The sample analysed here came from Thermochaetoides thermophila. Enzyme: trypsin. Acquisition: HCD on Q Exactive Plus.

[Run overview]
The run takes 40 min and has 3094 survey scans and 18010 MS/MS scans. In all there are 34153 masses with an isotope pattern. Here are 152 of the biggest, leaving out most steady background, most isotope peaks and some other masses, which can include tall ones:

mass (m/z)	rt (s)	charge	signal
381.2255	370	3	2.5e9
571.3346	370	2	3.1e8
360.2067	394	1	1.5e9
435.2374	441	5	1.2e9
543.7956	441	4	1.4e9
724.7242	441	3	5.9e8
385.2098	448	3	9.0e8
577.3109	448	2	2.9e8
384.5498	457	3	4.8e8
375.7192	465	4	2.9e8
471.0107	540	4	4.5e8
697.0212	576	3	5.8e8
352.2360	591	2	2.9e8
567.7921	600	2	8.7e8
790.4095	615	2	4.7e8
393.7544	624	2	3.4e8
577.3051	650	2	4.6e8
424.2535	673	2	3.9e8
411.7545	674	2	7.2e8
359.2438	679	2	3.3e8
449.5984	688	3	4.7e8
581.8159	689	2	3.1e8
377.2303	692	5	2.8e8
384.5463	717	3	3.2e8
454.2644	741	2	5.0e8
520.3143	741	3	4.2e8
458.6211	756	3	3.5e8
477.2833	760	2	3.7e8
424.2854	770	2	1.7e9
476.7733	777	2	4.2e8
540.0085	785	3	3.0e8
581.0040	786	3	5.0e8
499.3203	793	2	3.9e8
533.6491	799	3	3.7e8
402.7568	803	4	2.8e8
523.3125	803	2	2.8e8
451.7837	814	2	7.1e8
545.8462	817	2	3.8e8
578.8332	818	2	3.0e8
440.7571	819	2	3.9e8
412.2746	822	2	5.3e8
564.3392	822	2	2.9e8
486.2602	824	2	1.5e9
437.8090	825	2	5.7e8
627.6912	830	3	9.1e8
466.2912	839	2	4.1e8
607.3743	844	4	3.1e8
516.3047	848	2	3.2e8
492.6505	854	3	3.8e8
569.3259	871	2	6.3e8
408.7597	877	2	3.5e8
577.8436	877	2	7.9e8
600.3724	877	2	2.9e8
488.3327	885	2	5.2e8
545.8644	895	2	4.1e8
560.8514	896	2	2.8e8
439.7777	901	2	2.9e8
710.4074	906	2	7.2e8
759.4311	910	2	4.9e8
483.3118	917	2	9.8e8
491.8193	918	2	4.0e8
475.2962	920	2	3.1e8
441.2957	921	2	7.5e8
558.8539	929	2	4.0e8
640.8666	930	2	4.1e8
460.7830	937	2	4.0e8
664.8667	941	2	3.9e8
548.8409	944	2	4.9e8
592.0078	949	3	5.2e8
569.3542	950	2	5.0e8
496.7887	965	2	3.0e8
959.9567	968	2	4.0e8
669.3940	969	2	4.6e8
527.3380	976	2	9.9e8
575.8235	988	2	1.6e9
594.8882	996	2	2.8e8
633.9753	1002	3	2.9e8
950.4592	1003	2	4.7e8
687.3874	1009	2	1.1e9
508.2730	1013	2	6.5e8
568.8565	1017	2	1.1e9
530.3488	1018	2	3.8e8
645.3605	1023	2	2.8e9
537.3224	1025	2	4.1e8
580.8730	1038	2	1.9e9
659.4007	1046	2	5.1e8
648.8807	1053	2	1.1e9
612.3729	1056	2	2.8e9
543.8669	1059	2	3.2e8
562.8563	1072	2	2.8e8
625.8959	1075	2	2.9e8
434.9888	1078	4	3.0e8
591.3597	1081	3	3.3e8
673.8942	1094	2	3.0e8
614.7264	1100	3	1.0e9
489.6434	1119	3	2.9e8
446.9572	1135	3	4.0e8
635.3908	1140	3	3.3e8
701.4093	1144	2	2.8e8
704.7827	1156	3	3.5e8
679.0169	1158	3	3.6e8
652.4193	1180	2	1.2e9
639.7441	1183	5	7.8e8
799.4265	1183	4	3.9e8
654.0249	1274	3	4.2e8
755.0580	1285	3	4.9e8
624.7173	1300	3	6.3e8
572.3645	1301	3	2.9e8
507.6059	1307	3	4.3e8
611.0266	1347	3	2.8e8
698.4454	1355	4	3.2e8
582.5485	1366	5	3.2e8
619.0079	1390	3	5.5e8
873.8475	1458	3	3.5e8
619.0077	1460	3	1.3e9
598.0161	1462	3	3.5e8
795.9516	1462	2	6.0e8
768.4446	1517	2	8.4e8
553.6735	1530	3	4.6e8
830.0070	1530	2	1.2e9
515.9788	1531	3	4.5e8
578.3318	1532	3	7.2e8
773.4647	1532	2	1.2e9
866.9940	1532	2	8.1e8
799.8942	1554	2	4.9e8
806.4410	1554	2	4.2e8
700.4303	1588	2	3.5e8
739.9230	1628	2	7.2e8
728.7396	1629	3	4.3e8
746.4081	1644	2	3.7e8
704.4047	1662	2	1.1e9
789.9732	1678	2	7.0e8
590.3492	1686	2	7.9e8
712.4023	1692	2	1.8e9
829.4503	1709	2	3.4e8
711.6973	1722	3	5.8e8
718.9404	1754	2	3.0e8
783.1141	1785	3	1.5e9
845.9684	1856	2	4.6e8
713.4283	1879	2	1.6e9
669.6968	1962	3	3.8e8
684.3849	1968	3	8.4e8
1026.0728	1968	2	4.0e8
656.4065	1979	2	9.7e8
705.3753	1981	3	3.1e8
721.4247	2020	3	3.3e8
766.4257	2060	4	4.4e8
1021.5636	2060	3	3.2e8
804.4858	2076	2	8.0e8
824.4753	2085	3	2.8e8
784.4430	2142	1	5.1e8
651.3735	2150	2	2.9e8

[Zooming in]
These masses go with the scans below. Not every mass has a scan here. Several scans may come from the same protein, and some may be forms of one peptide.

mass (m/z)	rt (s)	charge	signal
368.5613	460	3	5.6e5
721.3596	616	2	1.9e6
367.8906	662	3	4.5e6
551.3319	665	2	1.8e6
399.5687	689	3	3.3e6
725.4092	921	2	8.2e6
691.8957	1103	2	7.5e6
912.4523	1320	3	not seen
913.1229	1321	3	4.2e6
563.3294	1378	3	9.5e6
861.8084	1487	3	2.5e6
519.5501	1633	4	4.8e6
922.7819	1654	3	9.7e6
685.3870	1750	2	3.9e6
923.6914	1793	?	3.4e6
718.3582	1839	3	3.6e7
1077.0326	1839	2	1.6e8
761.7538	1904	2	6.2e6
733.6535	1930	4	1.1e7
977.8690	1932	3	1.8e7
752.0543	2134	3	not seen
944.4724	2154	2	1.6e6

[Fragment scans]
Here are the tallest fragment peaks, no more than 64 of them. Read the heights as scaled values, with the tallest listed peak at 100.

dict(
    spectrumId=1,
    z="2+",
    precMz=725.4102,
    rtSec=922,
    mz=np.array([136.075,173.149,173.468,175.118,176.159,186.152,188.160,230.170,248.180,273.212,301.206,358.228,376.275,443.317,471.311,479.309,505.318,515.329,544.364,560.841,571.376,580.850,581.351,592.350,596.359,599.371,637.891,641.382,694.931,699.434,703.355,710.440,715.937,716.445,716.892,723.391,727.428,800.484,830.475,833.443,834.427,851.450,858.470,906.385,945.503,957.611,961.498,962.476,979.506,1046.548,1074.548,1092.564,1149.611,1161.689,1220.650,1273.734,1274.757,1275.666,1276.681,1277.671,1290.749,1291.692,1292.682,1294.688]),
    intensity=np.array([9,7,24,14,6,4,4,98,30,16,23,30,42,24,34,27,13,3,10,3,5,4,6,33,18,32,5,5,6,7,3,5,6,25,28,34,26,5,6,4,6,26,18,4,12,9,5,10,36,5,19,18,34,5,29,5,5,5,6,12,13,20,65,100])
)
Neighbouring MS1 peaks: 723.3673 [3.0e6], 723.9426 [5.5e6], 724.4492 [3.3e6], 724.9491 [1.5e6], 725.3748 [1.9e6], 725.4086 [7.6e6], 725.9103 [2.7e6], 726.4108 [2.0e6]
Call: [+229.1629]-AGIQQMSEK[+229.1629]
How sure: very strong
Protein: Casein kinase II subunit beta (CTHT_0044420, G0S938, Chaetomium thermophilum)
Assigned peaks: tag ion = 230.170; a1 = 273.212; b1 = 301.206; b2 = 358.228; y1 = 376.275; a3 = 443.317; b3 = 471.311; y2 = 505.318; a4 = 571.376; y3 = 592.350; b4 = 599.371; a5 = 699.434; p-NH3++ = 716.892; y4 = 723.391; b5 = 727.428; a6 = 830.475; y5-H2O = 833.443; y5-NH3 = 834.427; y5 = 851.450; b6 = 858.470; b7 = 945.503; y6-H2O = 961.498; y6-NH3 = 962.476; y6 = 979.506; a8 = 1046.548; b8 = 1074.548; y8 = 1149.611

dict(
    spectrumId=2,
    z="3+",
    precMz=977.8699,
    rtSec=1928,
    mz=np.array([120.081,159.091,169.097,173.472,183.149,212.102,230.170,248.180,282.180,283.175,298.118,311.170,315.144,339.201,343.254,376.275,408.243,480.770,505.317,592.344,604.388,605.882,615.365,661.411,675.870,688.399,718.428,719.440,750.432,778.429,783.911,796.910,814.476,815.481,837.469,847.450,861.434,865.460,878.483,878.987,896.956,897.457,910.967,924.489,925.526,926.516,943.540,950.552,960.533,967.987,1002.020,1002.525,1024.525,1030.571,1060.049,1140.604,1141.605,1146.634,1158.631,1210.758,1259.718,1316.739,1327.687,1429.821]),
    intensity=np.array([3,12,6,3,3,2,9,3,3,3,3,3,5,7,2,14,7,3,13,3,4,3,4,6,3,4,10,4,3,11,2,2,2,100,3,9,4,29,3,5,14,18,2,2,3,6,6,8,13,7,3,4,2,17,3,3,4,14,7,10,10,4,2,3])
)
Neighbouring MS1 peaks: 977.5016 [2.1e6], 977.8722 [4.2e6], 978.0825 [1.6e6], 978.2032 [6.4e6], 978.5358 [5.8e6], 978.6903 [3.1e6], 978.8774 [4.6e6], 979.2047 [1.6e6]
Call: [+229.1629]-LNTGYSIPAIGLGTWQSQPGGVEK[+229.1629]
How sure: very strong
Protein: Reductase-like protein (CTHT_0035900, G0S725, Chaetomium thermophilum)
Assigned peaks: immonium W = 159.091; internal PA = 169.097; internal PGG = 212.102; tag ion = 230.170; internal IPA = 282.180; internal PGGV = 311.170; internal WQ = 315.144; internal PAIG = 339.201; b1 = 343.254; y1 = 376.275; y6++ = 408.243; y2 = 505.317; y3 = 604.388; b4 = 615.365; y4 = 661.411; y5 = 718.428; a5 = 750.432; b5 = 778.429; y6 = 815.481; a6 = 837.469; b6-H2O = 847.450; b6 = 865.460; y7-H2O = 925.526; y7-NH3 = 926.516; y7 = 943.540; b7-H2O = 960.533; y8 = 1030.571; y9-NH3 = 1141.605; b9 = 1146.634; y9 = 1158.631; b10 = 1259.718; b11 = 1316.739; y10-NH3 = 1327.687; b12 = 1429.821

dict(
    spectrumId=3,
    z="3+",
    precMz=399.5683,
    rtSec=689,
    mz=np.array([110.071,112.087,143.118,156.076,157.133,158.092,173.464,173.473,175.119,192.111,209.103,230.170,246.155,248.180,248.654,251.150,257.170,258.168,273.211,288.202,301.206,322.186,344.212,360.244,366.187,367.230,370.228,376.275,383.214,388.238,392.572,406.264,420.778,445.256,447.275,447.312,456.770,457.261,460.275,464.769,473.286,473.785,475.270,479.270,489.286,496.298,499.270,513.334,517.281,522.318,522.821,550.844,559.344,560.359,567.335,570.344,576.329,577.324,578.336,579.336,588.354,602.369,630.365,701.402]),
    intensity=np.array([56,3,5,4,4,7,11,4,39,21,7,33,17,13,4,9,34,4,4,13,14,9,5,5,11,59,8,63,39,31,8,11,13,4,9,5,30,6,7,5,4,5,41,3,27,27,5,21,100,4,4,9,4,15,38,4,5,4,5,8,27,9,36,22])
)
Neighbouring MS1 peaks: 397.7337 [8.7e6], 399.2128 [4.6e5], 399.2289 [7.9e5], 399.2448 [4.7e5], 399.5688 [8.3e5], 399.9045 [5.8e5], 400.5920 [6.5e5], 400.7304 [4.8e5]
Call: [+229.1629]-ASEIALHAR
How sure: very strong
Protein: DNA replication complex GINS protein PSF3 (CTHT_0019560, G0S340, Chaetomium thermophilum)
Assigned peaks: immonium H = 110.071; immonium R-NH3 = 112.087; y1-NH3 = 158.092; y1 = 175.119; y3++ = 192.111; internal HA = 209.103; tag ion = 230.170; y2 = 246.155; y4++ = 248.654; internal LH = 251.150; a1 = 273.211; b1 = 301.206; internal ALH = 322.186; a2 = 360.244; y3-NH3 = 366.187; b2-H2O = 370.228; y3 = 383.214; b2 = 388.238; y4-NH3 = 479.270; a3 = 489.286; y4 = 496.298; b3-H2O = 499.270; b3 = 517.281; y5 = 567.335; a4 = 602.369; b4 = 630.365; b5 = 701.402

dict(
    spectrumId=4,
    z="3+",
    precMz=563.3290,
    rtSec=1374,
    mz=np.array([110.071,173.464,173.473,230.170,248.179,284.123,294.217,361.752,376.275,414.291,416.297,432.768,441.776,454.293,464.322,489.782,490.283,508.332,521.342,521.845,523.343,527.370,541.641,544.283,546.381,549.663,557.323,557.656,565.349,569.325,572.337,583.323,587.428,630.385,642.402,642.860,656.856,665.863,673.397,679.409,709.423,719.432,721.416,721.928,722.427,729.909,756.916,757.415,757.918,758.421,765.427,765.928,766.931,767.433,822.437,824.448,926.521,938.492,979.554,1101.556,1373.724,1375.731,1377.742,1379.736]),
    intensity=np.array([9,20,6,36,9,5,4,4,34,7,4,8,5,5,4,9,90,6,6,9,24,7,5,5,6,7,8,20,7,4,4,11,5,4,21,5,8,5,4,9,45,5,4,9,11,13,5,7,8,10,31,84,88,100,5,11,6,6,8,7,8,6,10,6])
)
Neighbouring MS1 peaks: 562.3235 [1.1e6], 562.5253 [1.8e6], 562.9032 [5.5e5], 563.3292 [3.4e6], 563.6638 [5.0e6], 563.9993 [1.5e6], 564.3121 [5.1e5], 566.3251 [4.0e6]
Call: [+229.1629]-K[+229.1629]YNDWFK[+229.1629]
How sure: very strong
Protein: Phosphoketolase-like protein (CTHT_0017250, G0S2H5, Chaetomium thermophilum)
Assigned peaks: tag ion = 230.170; b1++ = 294.217; y1 = 376.275; b3++ = 432.768; b4++ = 490.283; y2 = 523.343; p-H2O+++ = 557.323; p-NH3+++ = 557.656; b5++ = 583.323; b1 = 587.428; b6++ = 656.856; y3 = 709.423; y4 = 824.448; y5 = 938.492; b4 = 979.554; y6 = 1101.556

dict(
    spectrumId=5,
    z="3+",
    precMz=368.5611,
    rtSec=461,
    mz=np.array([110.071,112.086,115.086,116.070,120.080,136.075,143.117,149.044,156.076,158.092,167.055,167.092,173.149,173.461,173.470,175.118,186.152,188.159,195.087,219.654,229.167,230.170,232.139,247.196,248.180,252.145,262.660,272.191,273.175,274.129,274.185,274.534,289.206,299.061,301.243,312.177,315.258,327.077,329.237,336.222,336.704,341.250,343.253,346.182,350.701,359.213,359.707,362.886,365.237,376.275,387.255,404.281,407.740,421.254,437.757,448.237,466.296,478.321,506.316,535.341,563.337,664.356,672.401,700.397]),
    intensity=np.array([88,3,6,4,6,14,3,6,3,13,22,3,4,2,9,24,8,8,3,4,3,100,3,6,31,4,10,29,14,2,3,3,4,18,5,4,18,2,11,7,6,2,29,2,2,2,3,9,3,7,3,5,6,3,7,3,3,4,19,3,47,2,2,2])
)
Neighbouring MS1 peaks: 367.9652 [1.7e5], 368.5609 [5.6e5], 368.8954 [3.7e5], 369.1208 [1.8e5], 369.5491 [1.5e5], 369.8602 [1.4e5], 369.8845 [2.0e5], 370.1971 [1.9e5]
Call: unassigned

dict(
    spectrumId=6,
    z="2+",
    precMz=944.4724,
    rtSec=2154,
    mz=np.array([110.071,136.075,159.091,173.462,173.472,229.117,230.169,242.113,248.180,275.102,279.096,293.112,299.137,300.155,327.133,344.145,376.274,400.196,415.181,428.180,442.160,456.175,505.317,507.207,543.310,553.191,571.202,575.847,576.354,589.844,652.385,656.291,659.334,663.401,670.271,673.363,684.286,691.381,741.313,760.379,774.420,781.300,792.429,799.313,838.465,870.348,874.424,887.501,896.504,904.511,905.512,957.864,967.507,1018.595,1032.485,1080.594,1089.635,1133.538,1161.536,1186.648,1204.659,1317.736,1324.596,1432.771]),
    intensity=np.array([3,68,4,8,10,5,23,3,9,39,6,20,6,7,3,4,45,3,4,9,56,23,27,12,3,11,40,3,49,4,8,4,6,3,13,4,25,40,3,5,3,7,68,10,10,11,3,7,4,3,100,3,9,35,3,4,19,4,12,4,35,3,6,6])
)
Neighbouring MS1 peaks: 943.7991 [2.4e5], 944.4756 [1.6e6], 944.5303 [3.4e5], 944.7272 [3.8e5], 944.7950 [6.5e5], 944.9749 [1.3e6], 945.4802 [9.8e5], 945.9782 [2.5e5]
Call: [+42.0106]-SYYDIDAILTDAEK[+229.1629]
How sure: very strong
Protein: DNA replication complex GINS protein PSF3 (CTHT_0019560, G0S340, Chaetomium thermophilum)
Assigned peaks: immonium Y = 136.075; internal DI = 229.117; tag ion = 230.169; b2-H2O = 275.102; internal YD = 279.096; b2 = 293.112; internal YY-CO = 299.137; internal IDA = 300.155; internal YY = 327.133; internal DID = 344.145; y1 = 376.274; internal DIDA = 415.181; a3 = 428.180; internal YYD = 442.160; b3 = 456.175; y2 = 505.317; internal YDID = 507.207; b4-H2O = 553.191; b4 = 571.202; y3 = 576.354; a5 = 656.291; b5 = 684.286; y4 = 691.381; y5-H2O = 774.420; b6-H2O = 781.300; y5 = 792.429; b6 = 799.313; b7 = 870.348; y6-H2O = 887.501; y6 = 905.512; y7 = 1018.595; y8 = 1089.635; y9-H2O = 1186.648; y9 = 1204.659; y10 = 1317.736; y11 = 1432.771

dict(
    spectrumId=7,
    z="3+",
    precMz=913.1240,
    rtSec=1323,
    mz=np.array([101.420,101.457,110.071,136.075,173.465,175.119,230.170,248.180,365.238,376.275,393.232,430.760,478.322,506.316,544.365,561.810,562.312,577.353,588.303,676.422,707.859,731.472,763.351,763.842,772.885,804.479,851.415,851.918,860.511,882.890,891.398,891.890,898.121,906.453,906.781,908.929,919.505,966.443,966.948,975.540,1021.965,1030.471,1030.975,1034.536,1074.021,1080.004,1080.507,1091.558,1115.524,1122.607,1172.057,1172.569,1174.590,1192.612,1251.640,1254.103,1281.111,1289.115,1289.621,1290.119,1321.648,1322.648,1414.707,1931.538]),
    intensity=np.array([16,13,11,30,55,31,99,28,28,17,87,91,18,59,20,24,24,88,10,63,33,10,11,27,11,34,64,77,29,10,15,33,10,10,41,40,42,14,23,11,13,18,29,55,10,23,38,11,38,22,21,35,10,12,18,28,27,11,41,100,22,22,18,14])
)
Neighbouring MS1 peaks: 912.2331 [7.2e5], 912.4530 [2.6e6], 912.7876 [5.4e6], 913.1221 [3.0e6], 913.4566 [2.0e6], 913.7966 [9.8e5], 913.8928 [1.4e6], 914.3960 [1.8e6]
Call: [+229.1629]-YIAVQDDGTEYEFDEAQK[+229.1629]R at M+2
How sure: very strong
Protein: RRM domain-containing protein (CTHT_0057890, G0SCN8, Chaetomium thermophilum)
Assigned peaks: immonium Y = 136.075; y1 = 175.119; tag ion = 230.170; a1 = 365.238; b1 = 393.232; y5++ = 430.760; a2 = 478.322; b2 = 506.316; y7++ = 561.810; y7++ isotope = 562.312; b3 = 577.353; b4 = 676.422; y9++ = 707.859; y4 = 731.472; b5 = 804.479; y12++ = 851.415; y12++ isotope = 851.918; y5 = 860.511; p-H2O+++ = 906.453; p-NH3+++ = 906.781; y13++ = 908.929; b6 = 919.505; y14++ = 966.443; y14++ isotope = 966.948; y6 = 975.540; y15-NH3++ = 1021.965; y15++ = 1030.471; y15++ isotope = 1030.975; b7 = 1034.536; y16++ = 1080.004; y16++ isotope = 1080.507; b8 = 1091.558; y17++ = 1115.524; y7 = 1122.607; y18++ = 1172.057; y18++ isotope = 1172.569; b9-H2O = 1174.590; b9 = 1192.612; y8 = 1251.640; b18++ = 1281.111; b10 = 1321.648; b10 isotope = 1322.648; y9 = 1414.707

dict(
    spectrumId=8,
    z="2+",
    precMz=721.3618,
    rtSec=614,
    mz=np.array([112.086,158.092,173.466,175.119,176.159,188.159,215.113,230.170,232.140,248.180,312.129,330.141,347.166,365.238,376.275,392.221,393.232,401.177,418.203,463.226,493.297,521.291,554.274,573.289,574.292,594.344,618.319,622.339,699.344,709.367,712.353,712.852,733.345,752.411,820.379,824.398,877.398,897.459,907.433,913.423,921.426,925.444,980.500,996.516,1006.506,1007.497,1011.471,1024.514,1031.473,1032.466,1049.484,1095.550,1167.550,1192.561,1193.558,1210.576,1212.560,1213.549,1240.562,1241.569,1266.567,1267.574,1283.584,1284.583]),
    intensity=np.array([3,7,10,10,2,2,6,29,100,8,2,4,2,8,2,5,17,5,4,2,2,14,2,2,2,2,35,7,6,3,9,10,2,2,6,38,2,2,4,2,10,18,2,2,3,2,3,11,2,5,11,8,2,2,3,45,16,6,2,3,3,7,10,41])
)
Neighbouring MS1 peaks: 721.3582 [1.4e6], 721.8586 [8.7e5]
Call: [+229.1629]-YQTSDTVAN[+0.9840]GR
How sure: very strong
Protein: Nuclear protein localization protein 4 (CTHT_0009420, G0S0B4, Chaetomium thermophilum)
Assigned peaks: immonium R-NH3 = 112.086; y1-NH3 = 158.092; y1 = 175.119; y2-NH3 = 215.113; tag ion = 230.170; y2 = 232.140; y3-NH3 = 330.141; y3 = 347.166; a1 = 365.238; b1 = 393.232; y4-NH3 = 401.177; y4 = 418.203; a2 = 493.297; b2 = 521.291; a3 = 594.344; y6 = 618.319; b3 = 622.339; b4 = 709.367; p-H2O++ = 712.353; p-NH3++ = 712.852; y7 = 733.345; y8 = 820.379; b5 = 824.398; b6-H2O = 907.433; y9 = 921.426; b6 = 925.444; a7 = 996.516; b7-H2O = 1006.506; b7 = 1024.514; y10-H2O = 1031.473; y10-NH3 = 1032.466; y10 = 1049.484; b8 = 1095.550; b9-H2O = 1192.561; b9-NH3 = 1193.558; b9 = 1210.576

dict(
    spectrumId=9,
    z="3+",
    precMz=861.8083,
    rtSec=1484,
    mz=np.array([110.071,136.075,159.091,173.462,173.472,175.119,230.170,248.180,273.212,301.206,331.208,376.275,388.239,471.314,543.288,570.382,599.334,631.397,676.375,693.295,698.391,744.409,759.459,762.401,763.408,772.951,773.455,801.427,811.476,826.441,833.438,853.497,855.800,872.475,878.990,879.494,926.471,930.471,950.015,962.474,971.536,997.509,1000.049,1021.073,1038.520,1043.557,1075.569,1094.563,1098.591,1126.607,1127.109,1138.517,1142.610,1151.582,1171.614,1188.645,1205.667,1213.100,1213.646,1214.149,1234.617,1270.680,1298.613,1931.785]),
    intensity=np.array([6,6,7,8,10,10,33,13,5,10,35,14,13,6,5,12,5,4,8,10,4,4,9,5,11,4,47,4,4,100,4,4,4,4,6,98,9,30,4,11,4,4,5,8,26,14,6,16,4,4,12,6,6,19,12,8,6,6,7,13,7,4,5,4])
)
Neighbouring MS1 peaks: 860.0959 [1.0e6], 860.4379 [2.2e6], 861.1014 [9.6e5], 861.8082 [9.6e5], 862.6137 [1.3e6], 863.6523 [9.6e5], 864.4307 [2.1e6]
Call: [+229.1629]-ASPNYAELLK[+229.1629]PDPSVPDGVR
How sure: very strong
Protein: Gamma-glutamyltransferase-like protein (CTHT_0061780, G0SFE7, Chaetomium thermophilum)
Assigned peaks: immonium Y = 136.075; y1 = 175.119; tag ion = 230.170; a1 = 273.212; b1 = 301.206; y3 = 331.208; b2 = 388.239; y5 = 543.288; b4 = 599.334; y11++ = 698.391; b5 = 762.401; b10++ = 773.455; y13++ = 811.476; y8 = 826.441; b6 = 833.438; p-H2O+++ = 855.800; b12++ = 879.494; b7 = 962.474; b14++ = 971.536; b15++ = 1021.073; y10 = 1038.520; b8 = 1075.569; y18++ = 1098.591; b17++ = 1127.109; b9-NH3 = 1171.614; b9 = 1188.645

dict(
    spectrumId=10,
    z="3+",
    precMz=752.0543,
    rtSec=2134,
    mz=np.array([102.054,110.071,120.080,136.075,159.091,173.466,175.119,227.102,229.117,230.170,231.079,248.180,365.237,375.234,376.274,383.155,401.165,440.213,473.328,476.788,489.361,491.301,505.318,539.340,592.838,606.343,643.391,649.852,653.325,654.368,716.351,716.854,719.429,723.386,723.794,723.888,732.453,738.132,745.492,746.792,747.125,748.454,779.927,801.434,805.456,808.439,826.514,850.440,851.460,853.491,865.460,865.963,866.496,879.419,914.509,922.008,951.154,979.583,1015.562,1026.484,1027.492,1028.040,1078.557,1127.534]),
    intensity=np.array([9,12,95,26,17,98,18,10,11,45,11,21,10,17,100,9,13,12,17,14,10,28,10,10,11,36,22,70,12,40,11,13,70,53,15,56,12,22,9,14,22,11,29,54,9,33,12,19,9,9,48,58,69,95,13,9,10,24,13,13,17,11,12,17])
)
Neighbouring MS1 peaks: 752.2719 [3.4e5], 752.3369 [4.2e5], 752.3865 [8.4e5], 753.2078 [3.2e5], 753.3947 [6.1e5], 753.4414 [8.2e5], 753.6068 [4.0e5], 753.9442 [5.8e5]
Call: [+229.1629]-TFGALFLM[+15.9949]TFPEYDLSR at M+1
How sure: very strong
Protein: Casein kinase II subunit beta (CTHT_0044420, G0S938, Chaetomium thermophilum)
Assigned peaks: immonium E = 102.054; immonium F = 120.080; immonium Y = 136.075; y1 = 175.119; tag ion = 230.170; y3 = 375.234; y7++ = 440.213; b4 = 606.343; y5 = 653.325; b5 = 719.429; b6 = 866.496; y7 = 879.419; b7 = 979.583; y8 = 1026.484; y8 isotope = 1027.492; y9 = 1127.534

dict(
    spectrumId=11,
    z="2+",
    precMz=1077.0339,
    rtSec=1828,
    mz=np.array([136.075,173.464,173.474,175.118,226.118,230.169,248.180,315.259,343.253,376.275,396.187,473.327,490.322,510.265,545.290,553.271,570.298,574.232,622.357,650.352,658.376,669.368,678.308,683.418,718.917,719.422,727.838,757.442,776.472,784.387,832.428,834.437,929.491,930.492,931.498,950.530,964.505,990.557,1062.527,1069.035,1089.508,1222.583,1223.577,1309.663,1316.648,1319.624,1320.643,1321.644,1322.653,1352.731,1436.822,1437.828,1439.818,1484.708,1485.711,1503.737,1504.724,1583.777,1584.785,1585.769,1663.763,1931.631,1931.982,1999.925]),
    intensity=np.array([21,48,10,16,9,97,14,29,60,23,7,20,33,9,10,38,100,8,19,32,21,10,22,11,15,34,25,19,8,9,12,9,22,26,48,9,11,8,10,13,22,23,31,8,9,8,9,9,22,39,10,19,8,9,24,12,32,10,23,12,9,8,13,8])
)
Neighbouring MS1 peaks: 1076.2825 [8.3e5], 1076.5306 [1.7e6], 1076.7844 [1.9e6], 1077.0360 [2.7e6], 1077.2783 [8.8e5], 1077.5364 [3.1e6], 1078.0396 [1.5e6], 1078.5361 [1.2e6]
Call: [+229.1629]-LFC[+57.0215]PSC[+57.0215]LDVYVPPNSR
How sure: very strong
Protein: Casein kinase II subunit beta (CTHT_0044420, G0S938, Chaetomium thermophilum)
Assigned peaks: immonium Y = 136.075; y1 = 175.118; tag ion = 230.169; a1 = 315.259; b1 = 343.253; internal PPNS = 396.187; b2 = 490.322; y5-NH3 = 553.271; y5 = 570.298; a3 = 622.357; b3 = 650.352; y6 = 669.368; y7 = 832.428; b5 = 834.437; y8 = 931.498; b8 = 1222.583; b8 isotope = 1223.577; b9 = 1321.644; b10 = 1484.708; y13-H2O = 1485.711; b11 = 1583.777; y14 = 1663.763

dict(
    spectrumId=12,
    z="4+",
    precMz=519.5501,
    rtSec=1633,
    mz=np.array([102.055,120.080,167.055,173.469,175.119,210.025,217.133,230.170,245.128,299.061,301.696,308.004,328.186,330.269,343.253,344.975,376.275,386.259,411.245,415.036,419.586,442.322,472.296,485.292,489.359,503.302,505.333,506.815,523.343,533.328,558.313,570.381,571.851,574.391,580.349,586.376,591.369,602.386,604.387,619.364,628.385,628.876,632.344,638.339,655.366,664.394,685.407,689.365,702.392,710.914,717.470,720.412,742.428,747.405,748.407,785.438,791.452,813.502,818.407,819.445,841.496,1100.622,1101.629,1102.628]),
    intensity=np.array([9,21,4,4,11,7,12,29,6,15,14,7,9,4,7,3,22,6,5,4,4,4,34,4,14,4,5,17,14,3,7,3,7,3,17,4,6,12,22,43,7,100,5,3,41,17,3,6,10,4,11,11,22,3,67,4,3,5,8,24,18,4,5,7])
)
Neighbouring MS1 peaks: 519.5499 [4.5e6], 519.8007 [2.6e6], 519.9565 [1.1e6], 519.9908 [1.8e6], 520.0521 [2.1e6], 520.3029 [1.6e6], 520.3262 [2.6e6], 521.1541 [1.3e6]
Call: [+229.1629]-LEFEAPFK[+229.1629]PFVHR
How sure: very strong
Protein: AAA+ ATPase domain-containing protein (CTHT_0004010, G0RZS4, Chaetomium thermophilum)
Assigned peaks: immonium E = 102.055; immonium F = 120.080; y1 = 175.119; internal PF-CO = 217.133; tag ion = 230.170; internal PF = 245.128; y5++ = 328.186; b1 = 343.253; y3 = 411.245; y8+++ = 419.586; b2 = 472.296; internal FK[+229.1629] = 505.333; y6++ = 506.815; y4 = 558.313; y7++ = 580.349; a3 = 591.369; internal PFK[+229.1629] = 602.386; b3 = 619.364; y8++ = 628.876; y5-NH3 = 638.339; y5 = 655.366; y9++ = 664.394; b8++ = 710.914; a4 = 720.412; b4 = 748.407; a5 = 791.452; b5 = 819.445

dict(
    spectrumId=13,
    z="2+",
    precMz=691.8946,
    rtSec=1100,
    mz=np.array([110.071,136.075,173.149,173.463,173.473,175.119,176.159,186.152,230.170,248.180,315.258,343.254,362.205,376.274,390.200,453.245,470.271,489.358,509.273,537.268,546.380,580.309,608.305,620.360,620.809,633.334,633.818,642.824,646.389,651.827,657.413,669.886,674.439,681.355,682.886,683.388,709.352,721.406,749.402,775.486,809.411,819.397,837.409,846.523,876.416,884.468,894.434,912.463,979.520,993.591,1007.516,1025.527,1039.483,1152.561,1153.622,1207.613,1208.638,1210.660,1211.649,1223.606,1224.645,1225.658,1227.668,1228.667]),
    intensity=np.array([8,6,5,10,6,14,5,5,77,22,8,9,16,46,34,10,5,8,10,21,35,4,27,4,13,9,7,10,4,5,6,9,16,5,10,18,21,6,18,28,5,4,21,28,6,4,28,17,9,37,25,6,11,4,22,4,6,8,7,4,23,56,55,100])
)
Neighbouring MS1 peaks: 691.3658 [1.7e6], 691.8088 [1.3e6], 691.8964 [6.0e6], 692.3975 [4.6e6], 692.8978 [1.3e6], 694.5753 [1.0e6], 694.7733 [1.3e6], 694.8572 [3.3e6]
Call: [+229.1629]-C[+57.0215]FATQGIK[+229.1629]
How sure: very strong
Protein: Velvet domain-containing protein (CTHT_0053680, G0SBI3, Chaetomium thermophilum)
Assigned peaks: tag ion = 230.170; a1 = 362.205; y1 = 376.274; b1 = 390.200; y2 = 489.358; a2 = 509.273; b2 = 537.268; y3 = 546.380; a3 = 580.309; b3 = 608.305; y4-NH3 = 657.413; y4 = 674.439; a4 = 681.355; p-H2O++ = 682.886; p-NH3++ = 683.388; b4 = 709.352; y5 = 775.486; a5 = 809.411; b5-H2O = 819.397; b5 = 837.409; y6 = 846.523; b6-H2O = 876.416; b6 = 894.434; a7 = 979.520; y7 = 993.591; b7 = 1007.516

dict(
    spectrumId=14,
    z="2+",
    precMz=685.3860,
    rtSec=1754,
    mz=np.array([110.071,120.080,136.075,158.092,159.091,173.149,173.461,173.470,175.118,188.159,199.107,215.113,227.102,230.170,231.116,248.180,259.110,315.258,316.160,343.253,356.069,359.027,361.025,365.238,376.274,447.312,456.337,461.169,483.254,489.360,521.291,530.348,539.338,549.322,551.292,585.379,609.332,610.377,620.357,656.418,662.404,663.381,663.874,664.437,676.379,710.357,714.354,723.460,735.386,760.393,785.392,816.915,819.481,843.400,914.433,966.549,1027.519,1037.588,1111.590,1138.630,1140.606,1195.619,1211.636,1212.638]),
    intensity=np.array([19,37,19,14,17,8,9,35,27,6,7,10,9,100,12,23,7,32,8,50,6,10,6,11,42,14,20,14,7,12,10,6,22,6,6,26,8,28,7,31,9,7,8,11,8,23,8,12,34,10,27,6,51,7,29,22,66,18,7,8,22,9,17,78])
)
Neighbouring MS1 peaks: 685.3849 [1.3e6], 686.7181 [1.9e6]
Call: [+229.1629]-IIEAYFATGR
How sure: very strong
Protein: RRM domain-containing protein (CTHT_0057890, G0SCN8, Chaetomium thermophilum)
Assigned peaks: immonium F = 120.080; immonium Y = 136.075; y1-NH3 = 158.092; y1 = 175.118; y2-NH3 = 215.113; tag ion = 230.170; a1 = 315.258; y3-NH3 = 316.160; b1 = 343.253; b2 = 456.337; y5 = 551.292; b3 = 585.379; b4 = 656.418; p-H2O++ = 676.379; y6 = 714.354; y7 = 785.392; b5 = 819.481; y8 = 914.433; b6 = 966.549; y9 = 1027.519; b7 = 1037.588; b8 = 1138.630

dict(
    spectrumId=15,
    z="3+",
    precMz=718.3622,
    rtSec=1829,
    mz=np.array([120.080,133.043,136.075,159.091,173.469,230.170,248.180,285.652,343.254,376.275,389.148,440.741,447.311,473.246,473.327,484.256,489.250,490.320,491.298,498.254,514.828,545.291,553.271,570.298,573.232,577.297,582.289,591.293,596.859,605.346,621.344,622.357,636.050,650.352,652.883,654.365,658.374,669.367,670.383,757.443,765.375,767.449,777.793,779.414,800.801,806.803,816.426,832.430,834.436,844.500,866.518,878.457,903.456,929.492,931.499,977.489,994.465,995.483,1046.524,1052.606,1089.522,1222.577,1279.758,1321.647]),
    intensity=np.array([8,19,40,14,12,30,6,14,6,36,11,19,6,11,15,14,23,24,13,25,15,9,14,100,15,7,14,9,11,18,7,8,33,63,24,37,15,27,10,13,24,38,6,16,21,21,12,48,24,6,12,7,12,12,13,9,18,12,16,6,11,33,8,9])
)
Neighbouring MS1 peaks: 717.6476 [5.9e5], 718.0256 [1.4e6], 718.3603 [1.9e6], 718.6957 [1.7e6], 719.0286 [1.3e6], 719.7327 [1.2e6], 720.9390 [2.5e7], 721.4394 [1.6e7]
The same neutral mass as scan 11, in a different charge state and at about the same time. The peaks in common include that scan's b3, b5, b8, b9, y5, y6, y7 and y8.
Call: [+229.1629]-LFC[+57.0215]PSC[+57.0215]LDVYVPPNSR
How sure: very strong
Protein: Casein kinase II subunit beta (CTHT_0044420, G0S938, Chaetomium thermophilum)
Assigned peaks: immonium F = 120.080; immonium C(cam) = 133.043; immonium Y = 136.075; tag ion = 230.170; y5++ = 285.652; b1 = 343.254; internal C[+57.0215]LD = 389.148; y4 = 473.246; b2 = 490.320; y5-NH3 = 553.271; y5 = 570.298; internal PSC[+57.0215]LD = 573.232; a3 = 622.357; b3 = 650.352; y6 = 669.367; b5-H2O = 816.426; y7 = 832.430; b5 = 834.436; y8 = 931.499; b6 = 994.465; y9 = 1046.524; b8 = 1222.577; b9 = 1321.647

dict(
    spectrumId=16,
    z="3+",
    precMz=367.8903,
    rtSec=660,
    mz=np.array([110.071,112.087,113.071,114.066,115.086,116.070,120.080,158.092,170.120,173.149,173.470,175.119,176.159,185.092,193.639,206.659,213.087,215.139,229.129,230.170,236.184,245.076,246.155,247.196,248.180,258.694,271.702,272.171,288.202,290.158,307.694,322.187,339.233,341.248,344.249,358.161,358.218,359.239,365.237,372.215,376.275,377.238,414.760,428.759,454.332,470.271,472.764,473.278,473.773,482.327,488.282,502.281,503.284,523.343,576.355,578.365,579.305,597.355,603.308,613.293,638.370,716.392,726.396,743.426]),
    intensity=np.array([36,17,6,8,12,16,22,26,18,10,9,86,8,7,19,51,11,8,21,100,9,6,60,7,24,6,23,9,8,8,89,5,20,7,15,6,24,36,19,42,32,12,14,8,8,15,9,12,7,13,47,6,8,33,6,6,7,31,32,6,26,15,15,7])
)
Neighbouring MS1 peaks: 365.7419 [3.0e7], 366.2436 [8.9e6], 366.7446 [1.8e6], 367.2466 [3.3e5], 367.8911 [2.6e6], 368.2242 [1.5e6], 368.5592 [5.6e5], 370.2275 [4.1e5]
Call: [+229.1629]-RIDEIAR
How sure: strong
Protein: Nuclear protein localization protein 4 (CTHT_0009420, G0S0B4, Chaetomium thermophilum)
Assigned peaks: immonium R-NH3 = 112.087; y1-NH3 = 158.092; y1 = 175.119; b1++ = 193.639; y2-NH3 = 229.129; tag ion = 230.170; internal DE = 245.076; y2 = 246.155; b3++ = 307.694; internal IDE = 358.161; y3 = 359.239; b4++ = 372.215; b5++ = 428.759; y4-H2O = 470.271; b2-NH3 = 482.327; y4 = 488.282; b3-NH3 = 597.355; y5 = 603.308; y6 = 716.392; b4-NH3 = 726.396; b4 = 743.426

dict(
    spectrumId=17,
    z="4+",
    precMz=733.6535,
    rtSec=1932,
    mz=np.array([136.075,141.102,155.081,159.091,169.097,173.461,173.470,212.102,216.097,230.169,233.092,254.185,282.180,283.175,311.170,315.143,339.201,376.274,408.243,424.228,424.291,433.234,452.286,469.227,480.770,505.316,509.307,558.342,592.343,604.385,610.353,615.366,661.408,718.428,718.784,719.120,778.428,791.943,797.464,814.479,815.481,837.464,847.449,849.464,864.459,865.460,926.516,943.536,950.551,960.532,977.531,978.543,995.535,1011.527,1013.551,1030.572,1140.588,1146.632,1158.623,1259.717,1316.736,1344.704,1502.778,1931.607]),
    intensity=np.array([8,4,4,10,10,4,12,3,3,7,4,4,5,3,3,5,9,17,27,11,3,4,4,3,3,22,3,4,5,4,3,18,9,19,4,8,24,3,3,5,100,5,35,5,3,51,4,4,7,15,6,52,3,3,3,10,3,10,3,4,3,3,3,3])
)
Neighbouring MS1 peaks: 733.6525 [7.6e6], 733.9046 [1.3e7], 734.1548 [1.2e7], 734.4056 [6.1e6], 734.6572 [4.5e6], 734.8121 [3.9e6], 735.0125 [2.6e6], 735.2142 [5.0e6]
Same neutral mass as scan 2, in a different charge state and at about the same time. Recurring here: scan 2's y3, y4, y5, y6, y6++, y7, y8 and y9.
Call: [+229.1629]-LNTGYSIPAIGLGTWQSQPGGVEK[+229.1629]
How sure: very strong
Protein: Reductase-like protein (CTHT_0035900, G0S725, Chaetomium thermophilum)
Assigned peaks: immonium Y = 136.075; internal PA-CO = 141.102; internal PG = 155.081; immonium W = 159.091; internal PA = 169.097; internal PGG = 212.102; internal NT = 216.097; tag ion = 230.169; internal IPA = 282.180; internal PGGV = 311.170; internal WQ = 315.143; internal PAIG = 339.201; y1 = 376.274; y6++ = 408.243; internal PAIGL = 452.286; y2 = 505.316; internal PAIGLG = 509.307; b3 = 558.342; y3 = 604.385; b4 = 615.366; y4 = 661.408; y5 = 718.428; b5 = 778.428; y6-H2O = 797.464; y6 = 815.481; a6 = 837.464; b6-H2O = 847.449; b6 = 865.460; y7-NH3 = 926.516; y7 = 943.536; a7 = 950.551; b7-H2O = 960.532; y17++ = 977.531; b7 = 978.543; y8-NH3 = 1013.551; y8 = 1030.572; b9 = 1146.632; y9 = 1158.623; b10 = 1259.717; b11 = 1316.736; y10 = 1344.704; y12 = 1502.778

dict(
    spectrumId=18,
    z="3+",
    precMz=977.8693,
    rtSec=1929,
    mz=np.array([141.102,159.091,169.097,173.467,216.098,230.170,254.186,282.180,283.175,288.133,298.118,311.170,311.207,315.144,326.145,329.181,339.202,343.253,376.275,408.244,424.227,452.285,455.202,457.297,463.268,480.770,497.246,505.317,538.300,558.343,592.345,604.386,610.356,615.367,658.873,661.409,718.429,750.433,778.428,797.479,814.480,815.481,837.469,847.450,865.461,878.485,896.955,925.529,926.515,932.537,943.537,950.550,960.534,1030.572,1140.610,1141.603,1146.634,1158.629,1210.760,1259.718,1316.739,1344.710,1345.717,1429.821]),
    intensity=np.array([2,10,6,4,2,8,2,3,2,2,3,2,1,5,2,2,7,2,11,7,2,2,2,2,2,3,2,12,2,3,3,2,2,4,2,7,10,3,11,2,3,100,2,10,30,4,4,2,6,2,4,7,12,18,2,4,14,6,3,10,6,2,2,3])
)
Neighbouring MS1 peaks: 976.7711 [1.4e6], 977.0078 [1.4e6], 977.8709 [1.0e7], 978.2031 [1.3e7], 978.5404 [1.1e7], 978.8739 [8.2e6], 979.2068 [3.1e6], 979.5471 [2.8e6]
The same neutral mass as scan 17, in a different charge state and at about the same time. Recurring here: that scan's y4, y5, y6, y6++, y7, y8, y9 and y10.
Call: [+229.1629]-LNTGYSIPAIGLGTWQSQPGGVEK[+229.1629]
How sure: very strong
Protein: Reductase-like protein (CTHT_0035900, G0S725, Chaetomium thermophilum)
Assigned peaks: internal PA-CO = 141.102; immonium W = 159.091; internal PA = 169.097; internal NT = 216.098; tag ion = 230.170; internal IPA = 282.180; internal TW = 288.133; internal PGGV = 311.170; internal WQ = 315.144; internal GLGT = 329.181; internal PAIG = 339.202; b1 = 343.253; y1 = 376.275; y6++ = 408.244; internal PAIGL = 452.285; b2 = 457.297; y7-H2O++ = 463.268; y2 = 505.317; b3 = 558.343; y3 = 604.386; b4 = 615.367; y4 = 661.409; y5 = 718.429; a5 = 750.433; b5 = 778.428; y6-H2O = 797.479; y6 = 815.481; a6 = 837.469; b6-H2O = 847.450; b6 = 865.461; y7-H2O = 925.529; y7-NH3 = 926.515; y7 = 943.537; b7-H2O = 960.534; y8 = 1030.572; y9-H2O = 1140.610; y9-NH3 = 1141.603; b9 = 1146.634; y9 = 1158.629; b10 = 1259.718; b11 = 1316.739; y10 = 1344.710; y10 isotope = 1345.717; b12 = 1429.821

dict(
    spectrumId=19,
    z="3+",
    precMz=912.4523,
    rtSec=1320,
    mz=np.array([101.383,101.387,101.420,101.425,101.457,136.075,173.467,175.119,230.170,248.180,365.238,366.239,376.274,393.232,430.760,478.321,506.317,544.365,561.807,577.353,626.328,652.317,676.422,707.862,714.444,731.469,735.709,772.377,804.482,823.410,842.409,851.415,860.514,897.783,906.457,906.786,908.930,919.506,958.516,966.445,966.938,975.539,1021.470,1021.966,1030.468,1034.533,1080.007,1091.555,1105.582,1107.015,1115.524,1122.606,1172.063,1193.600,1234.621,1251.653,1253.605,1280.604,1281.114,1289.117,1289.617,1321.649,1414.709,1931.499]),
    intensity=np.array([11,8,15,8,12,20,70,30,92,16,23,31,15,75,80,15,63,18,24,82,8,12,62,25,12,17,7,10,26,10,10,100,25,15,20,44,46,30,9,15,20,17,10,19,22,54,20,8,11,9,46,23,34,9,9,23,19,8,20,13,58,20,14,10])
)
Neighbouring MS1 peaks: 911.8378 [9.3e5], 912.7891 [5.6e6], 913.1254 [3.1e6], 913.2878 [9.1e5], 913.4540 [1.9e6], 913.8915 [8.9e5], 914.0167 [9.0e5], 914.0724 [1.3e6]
Call: [+229.1629]-YIAVQDDGTEYEFDEAQK[+229.1629]R
How sure: very strong
Protein: RRM domain-containing protein (CTHT_0057890, G0SCN8, Chaetomium thermophilum)
Assigned peaks: immonium Y = 136.075; y1 = 175.119; tag ion = 230.170; a1 = 365.238; y4++ = 366.239; b1 = 393.232; y5++ = 430.760; a2 = 478.321; b2 = 506.317; y7++ = 561.807; b3 = 577.353; y8++ = 626.328; b4 = 676.422; y9++ = 707.862; y4-NH3 = 714.444; y4 = 731.469; y10++ = 772.377; b5 = 804.482; y12-H2O++ = 842.409; y12++ = 851.415; y5 = 860.514; p-H2O+++ = 906.457; p-NH3+++ = 906.786; y13++ = 908.930; b6 = 919.506; y6-NH3 = 958.516; y14++ = 966.445; y6 = 975.539; y15-H2O++ = 1021.470; y15-NH3++ = 1021.966; y15++ = 1030.468; b7 = 1034.533; y16++ = 1080.007; b8 = 1091.555; y7-NH3 = 1105.582; y17-NH3++ = 1107.015; y17++ = 1115.524; y7 = 1122.606; y18++ = 1172.063; y8-NH3 = 1234.621; y8 = 1251.653; b18++ = 1281.114; b10 = 1321.649; y9 = 1414.709

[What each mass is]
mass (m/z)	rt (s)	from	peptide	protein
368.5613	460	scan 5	not assigned	-
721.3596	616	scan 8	[+229.1629]-YQTSDTVAN[+0.9840]GR	Nuclear protein localization protein 4 (G0S0B4)
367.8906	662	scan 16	[+229.1629]-RIDEIAR	Nuclear protein localization protein 4 (G0S0B4)
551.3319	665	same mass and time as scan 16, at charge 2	[+229.1629]-RIDEIAR	Nuclear protein localization protein 4 (G0S0B4)
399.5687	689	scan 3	[+229.1629]-ASEIALHAR	DNA replication complex GINS protein PSF3 (G0S340)
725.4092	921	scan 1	[+229.1629]-AGIQQMSEK[+229.1629]	Casein kinase II subunit beta (G0S938)
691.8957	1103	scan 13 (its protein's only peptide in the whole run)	[+229.1629]-C[+57.0215]FATQGIK[+229.1629]	Velvet domain-containing protein (G0SBI3) (rests on one peptide)
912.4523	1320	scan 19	[+229.1629]-YIAVQDDGTEYEFDEAQK[+229.1629]R	RRM domain-containing protein (G0SCN8)
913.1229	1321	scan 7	[+229.1629]-YIAVQDDGTEYEFDEAQK[+229.1629]R at M+2	RRM domain-containing protein (G0SCN8)
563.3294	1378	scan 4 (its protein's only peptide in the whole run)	[+229.1629]-K[+229.1629]YNDWFK[+229.1629]	Phosphoketolase-like protein (G0S2H5) (rests on one peptide)
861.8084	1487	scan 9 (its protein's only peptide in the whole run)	[+229.1629]-ASPNYAELLK[+229.1629]PDPSVPDGVR	Gamma-glutamyltransferase-like protein (G0SFE7) (rests on one peptide)
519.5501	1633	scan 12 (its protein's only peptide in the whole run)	[+229.1629]-LEFEAPFK[+229.1629]PFVHR	AAA+ ATPase domain-containing protein (G0RZS4) (rests on one peptide)
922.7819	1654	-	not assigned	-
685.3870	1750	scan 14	[+229.1629]-IIEAYFATGR	RRM domain-containing protein (G0SCN8)
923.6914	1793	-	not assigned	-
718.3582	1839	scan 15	[+229.1629]-LFC[+57.0215]PSC[+57.0215]LDVYVPPNSR	Casein kinase II subunit beta (G0S938)
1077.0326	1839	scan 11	[+229.1629]-LFC[+57.0215]PSC[+57.0215]LDVYVPPNSR	Casein kinase II subunit beta (G0S938)
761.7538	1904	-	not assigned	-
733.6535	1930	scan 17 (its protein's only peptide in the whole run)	[+229.1629]-LNTGYSIPAIGLGTWQSQPGGVEK[+229.1629]	Reductase-like protein (G0S725) (rests on one peptide)
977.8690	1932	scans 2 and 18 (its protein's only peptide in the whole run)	[+229.1629]-LNTGYSIPAIGLGTWQSQPGGVEK[+229.1629]	Reductase-like protein (G0S725) (rests on one peptide)
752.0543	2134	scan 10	[+229.1629]-TFGALFLM[+15.9949]TFPEYDLSR at M+1	Casein kinase II subunit beta (G0S938)
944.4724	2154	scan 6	[+42.0106]-SYYDIDAILTDAEK[+229.1629]	DNA replication complex GINS protein PSF3 (G0S340)

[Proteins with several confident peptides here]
- Scans 1, 10, 11 and 15: 3 peptides of Casein kinase II subunit beta (CTHT_0044420, G0S938, Chaetomium thermophilum). These scans cover residues 121-129, 164-179 and 191-207 of its 354 residues.
- Scans 3 and 6: 2 peptides of DNA replication complex GINS protein PSF3 (CTHT_0019560, G0S340, Chaetomium thermophilum). These scans cover residues 2-15 and 128-136 of its 196 residues.
- Scans 7, 14 and 19: 2 peptides of RRM domain-containing protein (CTHT_0057890, G0SCN8, Chaetomium thermophilum). These scans cover residues 31-49 and 377-386 of its 409 residues.
- Scans 8 and 16: 2 peptides of Nuclear protein localization protein 4 (CTHT_0009420, G0S0B4, Chaetomium thermophilum). These scans cover residues 55-61 and 77-87 of its 659 residues.